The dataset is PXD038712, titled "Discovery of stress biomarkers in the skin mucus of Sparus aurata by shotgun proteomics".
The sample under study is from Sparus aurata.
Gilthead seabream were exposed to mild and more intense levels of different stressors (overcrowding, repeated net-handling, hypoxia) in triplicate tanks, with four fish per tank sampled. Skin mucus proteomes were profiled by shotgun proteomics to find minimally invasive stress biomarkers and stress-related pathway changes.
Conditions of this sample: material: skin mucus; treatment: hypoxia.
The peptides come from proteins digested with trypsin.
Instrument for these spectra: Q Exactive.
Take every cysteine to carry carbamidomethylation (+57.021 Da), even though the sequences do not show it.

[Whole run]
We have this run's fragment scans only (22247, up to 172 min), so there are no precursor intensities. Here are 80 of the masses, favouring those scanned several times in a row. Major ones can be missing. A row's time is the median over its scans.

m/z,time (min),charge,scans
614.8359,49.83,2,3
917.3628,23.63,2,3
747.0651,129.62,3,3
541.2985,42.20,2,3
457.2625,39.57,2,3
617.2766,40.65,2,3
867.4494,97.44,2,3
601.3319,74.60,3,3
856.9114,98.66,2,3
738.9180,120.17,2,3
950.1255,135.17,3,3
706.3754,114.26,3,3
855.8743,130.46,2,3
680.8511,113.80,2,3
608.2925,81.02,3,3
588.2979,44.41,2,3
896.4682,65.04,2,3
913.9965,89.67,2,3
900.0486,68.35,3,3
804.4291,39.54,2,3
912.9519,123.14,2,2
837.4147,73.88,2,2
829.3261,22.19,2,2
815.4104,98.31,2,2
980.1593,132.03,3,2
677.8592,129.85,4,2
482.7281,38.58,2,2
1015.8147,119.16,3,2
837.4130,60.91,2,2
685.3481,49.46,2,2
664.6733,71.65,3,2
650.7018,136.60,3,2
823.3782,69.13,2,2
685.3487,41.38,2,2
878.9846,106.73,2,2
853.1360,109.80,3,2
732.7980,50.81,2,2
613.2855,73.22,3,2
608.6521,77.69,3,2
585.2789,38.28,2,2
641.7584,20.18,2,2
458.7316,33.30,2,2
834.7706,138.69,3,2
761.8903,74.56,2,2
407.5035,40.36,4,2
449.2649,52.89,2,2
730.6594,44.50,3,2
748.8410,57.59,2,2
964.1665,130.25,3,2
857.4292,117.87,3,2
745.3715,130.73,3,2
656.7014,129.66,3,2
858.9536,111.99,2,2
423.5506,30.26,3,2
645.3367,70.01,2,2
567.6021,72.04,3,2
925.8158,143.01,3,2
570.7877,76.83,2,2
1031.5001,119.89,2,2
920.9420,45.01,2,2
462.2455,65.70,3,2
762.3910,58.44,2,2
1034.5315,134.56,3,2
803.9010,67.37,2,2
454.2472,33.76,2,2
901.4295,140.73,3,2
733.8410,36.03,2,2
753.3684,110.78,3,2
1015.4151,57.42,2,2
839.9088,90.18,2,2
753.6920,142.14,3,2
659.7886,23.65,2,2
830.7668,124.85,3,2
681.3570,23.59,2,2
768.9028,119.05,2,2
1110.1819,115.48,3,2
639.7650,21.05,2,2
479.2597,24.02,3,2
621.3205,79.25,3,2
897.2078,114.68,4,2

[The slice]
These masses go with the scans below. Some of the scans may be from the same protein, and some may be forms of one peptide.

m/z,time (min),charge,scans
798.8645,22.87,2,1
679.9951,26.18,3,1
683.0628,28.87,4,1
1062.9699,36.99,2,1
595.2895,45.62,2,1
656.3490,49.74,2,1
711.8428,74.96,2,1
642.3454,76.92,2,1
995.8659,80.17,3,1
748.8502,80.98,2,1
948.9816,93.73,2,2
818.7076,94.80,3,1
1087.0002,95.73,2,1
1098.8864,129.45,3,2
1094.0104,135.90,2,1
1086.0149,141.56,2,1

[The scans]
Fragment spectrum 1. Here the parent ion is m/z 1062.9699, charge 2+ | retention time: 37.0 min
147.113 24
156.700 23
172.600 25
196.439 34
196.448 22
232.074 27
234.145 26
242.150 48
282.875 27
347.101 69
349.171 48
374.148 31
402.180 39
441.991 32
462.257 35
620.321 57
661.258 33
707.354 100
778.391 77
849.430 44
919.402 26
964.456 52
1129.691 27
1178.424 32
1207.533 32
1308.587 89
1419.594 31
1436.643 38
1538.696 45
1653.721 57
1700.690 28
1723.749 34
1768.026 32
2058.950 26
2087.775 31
Top candidate: AAVCADTQTNEDAASGTLSDK
Est. probability: 0.99
Lower-ranked matches: n/a
Fragment matches:
* 147.113 = y1
* 232.074 = internal-CA
* 242.150 = b3
* 347.101 = internal-CAD
* 349.171 = y3
* 402.180 = b4
* 462.257 = y4
* 620.321 = y6
* 707.354 = y7
* 778.391 = y8
* 849.430 = y9
* 964.456 = y10
* 1207.533 = y12
* 1308.587 = y13
* 1436.643 = y14
* 1723.749 = y17

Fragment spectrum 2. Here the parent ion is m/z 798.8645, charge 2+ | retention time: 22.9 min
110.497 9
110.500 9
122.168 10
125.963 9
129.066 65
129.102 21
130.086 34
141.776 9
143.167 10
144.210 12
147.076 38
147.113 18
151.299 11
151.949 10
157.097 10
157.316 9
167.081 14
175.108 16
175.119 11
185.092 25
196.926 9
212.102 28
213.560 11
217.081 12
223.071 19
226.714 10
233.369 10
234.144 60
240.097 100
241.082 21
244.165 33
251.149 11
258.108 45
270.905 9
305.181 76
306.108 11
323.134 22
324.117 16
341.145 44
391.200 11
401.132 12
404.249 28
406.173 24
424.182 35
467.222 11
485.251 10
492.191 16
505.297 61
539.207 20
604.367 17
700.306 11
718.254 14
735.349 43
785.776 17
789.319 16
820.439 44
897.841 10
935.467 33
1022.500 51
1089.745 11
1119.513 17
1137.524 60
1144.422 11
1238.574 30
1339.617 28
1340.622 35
Top candidate: EQTTDSDSEVTVASK
Est. probability: 0.99
Lower-ranked matches: n/a
Fragment matches:
* 129.102 = y1-H2O
* 130.086 = y1-NH3
* 147.113 = y1
* 217.081 = internal-TD
* 234.144 = y2
* 240.097 = b2-H2O
* 241.082 = b2-NH3
* 258.108 = b2
* 305.181 = y3
* 341.145 = b3-H2O
* 404.249 = y4
* 505.297 = y5
* 604.367 = y6
* 820.439 = y8
* 935.467 = y9
* 1022.500 = y10
* 1119.513 = y11-H2O
* 1137.524 = y11
* 1238.574 = y12
* 1339.617 = y13
* 1340.622 = y13 iso1

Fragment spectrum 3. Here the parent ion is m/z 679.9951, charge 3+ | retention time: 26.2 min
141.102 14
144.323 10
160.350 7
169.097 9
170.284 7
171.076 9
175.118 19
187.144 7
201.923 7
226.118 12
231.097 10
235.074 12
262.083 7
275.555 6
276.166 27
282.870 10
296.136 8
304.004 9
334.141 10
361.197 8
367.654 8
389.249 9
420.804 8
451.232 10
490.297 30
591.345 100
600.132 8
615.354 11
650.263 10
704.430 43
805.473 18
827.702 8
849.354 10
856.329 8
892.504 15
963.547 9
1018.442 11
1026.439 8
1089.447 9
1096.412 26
Top candidate: TERHSSTSSDGSTITTITR via the M+1 peak
Est. probability: 0.90
Lower-ranked matches: n/a
Fragment matches:
* 175.118 = y1
* 231.097 = b2
* 276.166 = y2
* 389.249 = y3
* 490.297 = y4
* 591.345 = y5
* 704.430 = y6
* 805.473 = y7
* 892.504 = y8

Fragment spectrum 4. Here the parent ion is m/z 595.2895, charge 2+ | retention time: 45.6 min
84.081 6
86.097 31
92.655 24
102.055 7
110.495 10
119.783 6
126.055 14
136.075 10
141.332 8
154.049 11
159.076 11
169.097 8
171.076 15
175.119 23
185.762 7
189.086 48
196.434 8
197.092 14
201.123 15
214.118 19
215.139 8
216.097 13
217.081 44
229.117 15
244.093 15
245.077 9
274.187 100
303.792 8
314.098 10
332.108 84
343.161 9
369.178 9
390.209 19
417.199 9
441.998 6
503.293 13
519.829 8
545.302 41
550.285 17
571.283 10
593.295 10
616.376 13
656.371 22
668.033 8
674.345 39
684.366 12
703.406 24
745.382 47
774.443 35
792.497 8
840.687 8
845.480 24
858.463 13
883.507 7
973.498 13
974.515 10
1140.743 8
Top candidate: SEDLAEGVDVR
Est. probability: 0.99
Lower-ranked matches: n/a
Fragment matches:
* 86.097 = imm. L/I
* 102.055 = imm. E
* 175.119 = y1
* 189.086 = a2
* 201.123 = internal-DL-CO
* 217.081 = b2
* 229.117 = internal-DL
* 245.077 = internal-ED
* 274.187 = y2
* 314.098 = b3-H2O
* 332.108 = b3
* 545.302 = y5
* 674.345 = y6
* 745.382 = y7
* 858.463 = y8
* 973.498 = y9
Apparently also in the isolation window: VNEAASLISQR/2 at m/z 594.32, with b2 214.118, b3 343.161, y3 390.209, y4 503.293, y5 616.376, y6 703.406, y7 774.443, y8 845.480

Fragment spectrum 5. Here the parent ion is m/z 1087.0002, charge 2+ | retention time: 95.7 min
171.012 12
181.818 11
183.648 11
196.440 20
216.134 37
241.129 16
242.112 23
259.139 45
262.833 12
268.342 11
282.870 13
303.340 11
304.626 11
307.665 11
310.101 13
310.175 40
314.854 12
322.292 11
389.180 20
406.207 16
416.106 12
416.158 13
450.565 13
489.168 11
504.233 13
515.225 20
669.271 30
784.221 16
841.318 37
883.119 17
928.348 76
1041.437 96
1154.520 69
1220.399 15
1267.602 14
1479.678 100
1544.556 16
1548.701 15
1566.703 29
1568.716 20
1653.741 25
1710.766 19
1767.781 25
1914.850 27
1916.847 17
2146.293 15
Top candidate: TRFGGSSPDIILSGDDEDYK via the M+1 peak
Est. probability: 0.90
Lower-ranked matches: n/a
Fragment matches:
* 241.129 = b2-NH3
* 310.175 = y2
* 669.271 = y5
* 841.318 = y7
* 928.348 = y8
* 1041.437 = y9
* 1154.520 = y10
* 1267.602 = y11
* 1479.678 = y13
* 1548.701 = y14-H2O
* 1566.703 = y14
* 1653.741 = y15
* 1710.766 = y16
* 1767.781 = y17
* 1914.850 = y18

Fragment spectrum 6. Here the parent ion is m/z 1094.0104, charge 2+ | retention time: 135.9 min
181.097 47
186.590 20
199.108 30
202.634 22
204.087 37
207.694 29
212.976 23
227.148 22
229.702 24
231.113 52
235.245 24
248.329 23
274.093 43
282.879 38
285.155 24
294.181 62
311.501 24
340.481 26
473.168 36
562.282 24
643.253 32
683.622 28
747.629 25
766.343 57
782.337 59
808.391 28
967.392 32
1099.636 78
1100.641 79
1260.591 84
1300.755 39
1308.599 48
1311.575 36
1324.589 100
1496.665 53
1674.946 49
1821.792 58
Top candidate: FTMPTITAPNISM[Oxidation]PEMDFK
Est. probability: 0.30
Lower-ranked matches: FTMPTITAPNISMPEM[Oxidation]DFK - 0.25; something unlisted - 0.45
Fragment matches under the best match:
* 231.113 = b2-H2O
* 294.181 = y2
* 473.168 = internal-PEMD
* 766.343 = y6
* 1260.591 = y11-CH4SO
* 1324.589 = y11
* 1496.665 = y13

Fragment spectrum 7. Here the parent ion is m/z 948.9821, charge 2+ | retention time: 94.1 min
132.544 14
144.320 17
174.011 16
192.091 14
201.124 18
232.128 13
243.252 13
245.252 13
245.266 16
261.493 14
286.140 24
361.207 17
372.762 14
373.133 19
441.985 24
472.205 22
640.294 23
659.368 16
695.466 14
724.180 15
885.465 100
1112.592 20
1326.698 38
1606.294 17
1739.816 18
Top candidate: VEGADVDVNLPEANIDVK
Est. probability: 0.90
Lower-ranked matches: n/a
Fragment matches:
* 201.124 = a2
* 286.140 = b3
* 361.207 = y3
* 373.133 = internal-EGAD
* 472.205 = b5
* 640.294 = internal-PEANID
* 659.368 = y6
* 885.465 = y8
* 1112.592 = y10
* 1326.698 = y12

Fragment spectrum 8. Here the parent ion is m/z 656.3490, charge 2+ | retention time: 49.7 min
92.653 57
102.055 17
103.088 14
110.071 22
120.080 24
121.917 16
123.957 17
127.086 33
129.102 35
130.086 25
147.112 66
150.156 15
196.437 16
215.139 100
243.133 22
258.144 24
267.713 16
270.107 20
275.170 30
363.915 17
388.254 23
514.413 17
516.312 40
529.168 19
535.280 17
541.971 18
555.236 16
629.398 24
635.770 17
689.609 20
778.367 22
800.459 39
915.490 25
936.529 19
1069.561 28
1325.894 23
Top candidate: LEGPDGNIQLQK
Est. probability: 0.99
Lower-ranked matches: n/a
Fragment matches:
* 102.055 = imm. E
* 129.102 = y1-H2O
* 130.086 = y1-NH3
* 147.112 = y1
* 215.139 = a2
* 243.133 = b2
* 258.144 = y2-NH3
* 270.107 = internal-GPD
* 275.170 = y2
* 388.254 = y3
* 516.312 = y4
* 535.280 = y10++
* 629.398 = y5
* 778.367 = b8-H2O
* 800.459 = y7
* 915.490 = y8
* 1069.561 = y10

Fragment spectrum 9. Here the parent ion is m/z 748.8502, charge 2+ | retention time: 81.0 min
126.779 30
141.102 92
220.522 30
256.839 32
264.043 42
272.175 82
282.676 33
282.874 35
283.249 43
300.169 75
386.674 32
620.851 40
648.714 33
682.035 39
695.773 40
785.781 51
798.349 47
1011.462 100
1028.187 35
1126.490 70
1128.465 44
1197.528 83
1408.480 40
Top candidate: LWADGGVQSCFTR
Est. probability: 0.90
Lower-ranked matches: n/a
Fragment matches:
* 272.175 = a2
* 300.169 = b2
* 798.349 = y6
* 1011.462 = y9
* 1126.490 = y10
* 1197.528 = y11

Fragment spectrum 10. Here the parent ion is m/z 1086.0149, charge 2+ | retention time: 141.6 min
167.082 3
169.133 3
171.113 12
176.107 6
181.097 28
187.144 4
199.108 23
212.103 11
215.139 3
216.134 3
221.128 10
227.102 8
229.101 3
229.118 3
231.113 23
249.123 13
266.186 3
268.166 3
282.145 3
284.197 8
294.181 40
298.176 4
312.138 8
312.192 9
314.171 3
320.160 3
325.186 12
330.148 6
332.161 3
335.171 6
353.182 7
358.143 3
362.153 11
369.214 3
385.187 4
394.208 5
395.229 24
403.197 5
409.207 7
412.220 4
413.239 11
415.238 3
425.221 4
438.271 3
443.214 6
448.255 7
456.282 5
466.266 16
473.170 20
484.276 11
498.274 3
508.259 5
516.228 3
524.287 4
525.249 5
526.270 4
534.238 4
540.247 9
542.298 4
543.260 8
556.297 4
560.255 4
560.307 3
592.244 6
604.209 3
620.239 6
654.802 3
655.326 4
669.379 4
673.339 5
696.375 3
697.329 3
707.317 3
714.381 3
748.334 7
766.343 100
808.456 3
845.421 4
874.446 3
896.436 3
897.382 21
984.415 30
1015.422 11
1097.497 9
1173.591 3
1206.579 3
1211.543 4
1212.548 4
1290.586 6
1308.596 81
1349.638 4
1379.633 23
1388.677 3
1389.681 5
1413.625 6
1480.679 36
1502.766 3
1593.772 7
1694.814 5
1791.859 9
Top candidate: FTMPTITAPNISMPEMDFK
Est. probability: 0.99
Lower-ranked matches: n/a
Fragment matches:
* 171.113 = internal-PT-CO
* 181.097 = internal-PT-H2O
* 187.144 = internal-TI-CO
* 199.108 = internal-PT
* 212.103 = internal-PN
* 215.139 = internal-TI
* 221.128 = a2
* 227.102 = internal-PE
* 229.101 = internal-MP
* 231.113 = b2-H2O
* 249.123 = b2
* 294.181 = y2
* 312.138 = internal-TMP-H2O
* 312.192 = internal-PTI
* 325.186 = internal-PNI
* 330.148 = internal-TMP
* 332.161 = internal-ISM
* 358.143 = internal-MPE
* 362.153 = b3-H2O
* 409.207 = y3
* 412.220 = internal-PNIS
* 413.239 = internal-PTIT
* 473.170 = internal-PEMD
* 484.276 = internal-PTITA
* 540.247 = y4
* 543.260 = internal-PNISM
* 560.255 = b5-H2O
* 620.239 = internal-PEMDF
* 654.802 = y11++
* 673.339 = b6-H2O
* 748.334 = y6-H2O
* 766.343 = y6
* 845.421 = b8-H2O
* 896.436 = y16++
* 897.382 = y7
* 984.415 = y8
* 1097.497 = y9
* 1211.543 = y10
* 1212.548 = y10 iso1
* 1290.586 = y11-H2O
* 1308.596 = y11
* 1379.633 = y12
* 1480.679 = y13
* 1593.772 = y14
* 1694.814 = y15
* 1791.859 = y16

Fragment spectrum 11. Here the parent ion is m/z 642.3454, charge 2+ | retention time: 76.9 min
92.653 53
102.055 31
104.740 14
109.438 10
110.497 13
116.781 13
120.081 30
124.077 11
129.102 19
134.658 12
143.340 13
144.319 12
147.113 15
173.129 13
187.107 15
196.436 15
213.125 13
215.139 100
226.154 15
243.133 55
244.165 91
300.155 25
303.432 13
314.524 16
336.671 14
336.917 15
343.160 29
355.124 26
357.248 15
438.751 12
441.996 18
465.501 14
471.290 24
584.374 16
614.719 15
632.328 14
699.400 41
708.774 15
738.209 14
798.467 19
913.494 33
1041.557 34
Top candidate: LEGADVDINLPK
Est. probability: 0.99
Lower-ranked matches: n/a
Fragment matches:
* 102.055 = imm. E
* 129.102 = y1-H2O
* 147.113 = y1
* 215.139 = a2
* 226.154 = y2-H2O
* 243.133 = b2
* 244.165 = y2
* 300.155 = b3
* 343.160 = internal-DIN
* 357.248 = y3
* 471.290 = y4
* 584.374 = y5
* 699.400 = y6
* 798.467 = y7
* 913.494 = y8
* 1041.557 = y10

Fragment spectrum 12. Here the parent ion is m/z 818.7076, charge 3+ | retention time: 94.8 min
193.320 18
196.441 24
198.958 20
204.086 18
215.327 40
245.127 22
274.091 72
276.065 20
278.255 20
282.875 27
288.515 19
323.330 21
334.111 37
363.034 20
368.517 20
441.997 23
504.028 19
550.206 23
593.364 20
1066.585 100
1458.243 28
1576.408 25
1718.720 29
Top candidate: no confident match

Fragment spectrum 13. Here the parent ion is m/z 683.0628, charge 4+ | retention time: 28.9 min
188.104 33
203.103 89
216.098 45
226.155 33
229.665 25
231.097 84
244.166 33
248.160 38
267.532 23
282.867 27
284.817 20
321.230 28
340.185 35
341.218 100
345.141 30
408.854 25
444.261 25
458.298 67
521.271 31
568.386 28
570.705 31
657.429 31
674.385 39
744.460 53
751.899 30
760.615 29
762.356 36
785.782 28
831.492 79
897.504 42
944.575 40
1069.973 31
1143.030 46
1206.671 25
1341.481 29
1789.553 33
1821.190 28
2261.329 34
Top candidate: TENTPDDSCAHGANDAELSSAKPITK
Est. probability: 0.90
Lower-ranked matches: n/a
Fragment matches:
* 203.103 = a2
* 231.097 = b2
* 248.160 = y2
* 345.141 = b3
* 458.298 = y4
* 568.386 = y5-H2O
* 657.429 = y6
* 744.460 = y7
* 831.492 = y8
* 944.575 = y9

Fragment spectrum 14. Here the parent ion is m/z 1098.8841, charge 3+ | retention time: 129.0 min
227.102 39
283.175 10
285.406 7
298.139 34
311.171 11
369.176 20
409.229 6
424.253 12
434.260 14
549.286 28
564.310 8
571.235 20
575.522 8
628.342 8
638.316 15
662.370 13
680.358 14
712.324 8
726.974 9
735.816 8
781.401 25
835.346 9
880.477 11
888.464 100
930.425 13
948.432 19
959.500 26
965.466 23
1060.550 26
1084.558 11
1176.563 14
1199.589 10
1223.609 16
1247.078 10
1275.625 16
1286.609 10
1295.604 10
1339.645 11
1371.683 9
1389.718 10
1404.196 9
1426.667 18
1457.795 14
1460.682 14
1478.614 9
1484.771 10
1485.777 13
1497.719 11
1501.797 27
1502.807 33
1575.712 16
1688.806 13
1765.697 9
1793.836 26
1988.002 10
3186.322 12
Top candidate: GPNVNTEGPVPNVILPEAASDYTAPEIN[Deamidated]SSIK
Est. probability: 0.90
Lower-ranked matches: n/a
Fragment matches:
* 227.102 = internal-PE
* 298.139 = internal-PEA
* 311.171 = internal-PNV
* 369.176 = internal-PEAA
* 424.253 = internal-PNVI
* 434.260 = y4
* 549.286 = y5
* 571.235 = internal-PEAASD
* 662.370 = y6
* 712.324 = b7
* 888.464 = y8
* 948.432 = b10-NH3
* 959.500 = y9
* 965.466 = b10
* 1060.550 = y10
* 1176.563 = b12
* 1223.609 = y11
* 1275.625 = b13
* 1371.683 = b14-NH3
* 1484.771 = b15-NH3
* 1485.777 = b15-NH3 iso1
* 1501.797 = b15
* 1502.807 = b15 iso1
* 1793.836 = y17

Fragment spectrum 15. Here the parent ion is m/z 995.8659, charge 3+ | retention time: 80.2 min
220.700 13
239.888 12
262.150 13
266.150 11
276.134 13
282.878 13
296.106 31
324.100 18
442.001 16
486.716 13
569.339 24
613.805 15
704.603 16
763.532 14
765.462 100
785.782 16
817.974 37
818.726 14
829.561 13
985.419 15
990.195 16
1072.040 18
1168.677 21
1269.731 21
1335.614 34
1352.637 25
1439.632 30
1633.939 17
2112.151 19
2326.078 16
Top candidate: QTIQCAVTHAAGNPPAVTFQKPVPPISR
Est. probability: 0.60
Lower-ranked matches: something unlisted - 0.40
Fragment matches:
* 262.150 = y2
* 266.150 = internal-PPA
* 276.134 = internal-FQ
* 569.339 = y5
* 765.462 = y7
* 990.195 = parent-NH3+++
* 1168.677 = y10
* 1269.731 = y11
* 1335.614 = b13-NH3
* 1352.637 = b13
* 1633.939 = y15

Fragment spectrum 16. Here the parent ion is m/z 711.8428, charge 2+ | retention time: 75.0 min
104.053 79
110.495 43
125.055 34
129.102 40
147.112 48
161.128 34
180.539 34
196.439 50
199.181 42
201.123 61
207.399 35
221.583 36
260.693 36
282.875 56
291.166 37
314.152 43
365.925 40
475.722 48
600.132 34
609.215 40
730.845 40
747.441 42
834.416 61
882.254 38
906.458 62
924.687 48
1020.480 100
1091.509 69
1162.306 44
Top candidate: ISMADADVDLTGSK
Est. probability: 0.90
Lower-ranked matches: n/a
Fragment matches:
* 104.053 = imm. M
* 129.102 = y1-H2O
* 147.112 = y1
* 201.123 = b2
* 291.166 = y3
* 314.152 = b3-H2O
* 834.416 = y8
* 1020.480 = y10
* 1091.509 = y11

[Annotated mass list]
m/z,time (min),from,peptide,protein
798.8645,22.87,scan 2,EQTTDSDSEVTVASK,Beta/gamma crystallin 'Greek key' domain-containing protein (A0A671WJC7)
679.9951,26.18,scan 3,TERHSSTSSDGSTITTITR via the M+1 peak,AHNAK
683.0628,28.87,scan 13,TENTPDDSCAHGANDAELSSAKPITK,Beta/gamma crystallin 'Greek key' domain-containing protein (A0A671WJC7)
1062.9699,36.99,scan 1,AAVCADTQTNEDAASGTLSDK,Beta/gamma crystallin 'Greek key' domain-containing protein (A0A671WJC7)
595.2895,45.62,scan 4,SEDLAEGVDVR,AHNAK
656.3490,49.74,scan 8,LEGPDGNIQLQK,AHNAK
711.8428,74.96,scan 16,ISMADADVDLTGSK,AHNAK
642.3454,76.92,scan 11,LEGADVDINLPK,AHNAK
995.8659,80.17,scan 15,QTIQCAVTHAAGNPPAVTFQKPVPPISR (uncertain),"Ig-like domain-containing protein (A0A671USN8), if the peptide is right"
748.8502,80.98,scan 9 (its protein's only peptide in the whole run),LWADGGVQSCFTR,GNAI2 (rests on one peptide)
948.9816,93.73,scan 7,VEGADVDVNLPEANIDVK,AHNAK
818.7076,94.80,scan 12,unassigned,-
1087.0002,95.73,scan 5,TRFGGSSPDIILSGDDEDYK via the M+1 peak,AHNAK
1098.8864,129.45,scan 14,GPNVNTEGPVPNVILPEAASDYTAPEIN[Deamidated]SSIK,AHNAK
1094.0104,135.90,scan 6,FTMPTITAPNISM[Oxidation]PEMDFK (only a guess),"AHNAK, if the peptide is right"
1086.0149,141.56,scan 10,FTMPTITAPNISMPEMDFK,AHNAK

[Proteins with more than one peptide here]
- Scans 1, 2 and 13: 3 peptides of Beta/gamma crystallin 'Greek key' domain-containing protein (A0A671WJC7). These scans cover residues 30-44, 434-454 and 498-523 of its 1578 residues.
- Scans 3, 4, 5, 7, 8, 10, 11, 14 and 16: 9 peptides of AHNAK nucleoprotein (AHNAK, A0A671VWS5). These scans cover residues 49-68, 81-110, 354-367, 454-485, 657-668, 880-891, 997-1014 and 1039-1057 of its 6582 residues. Scan 6 may belong here too.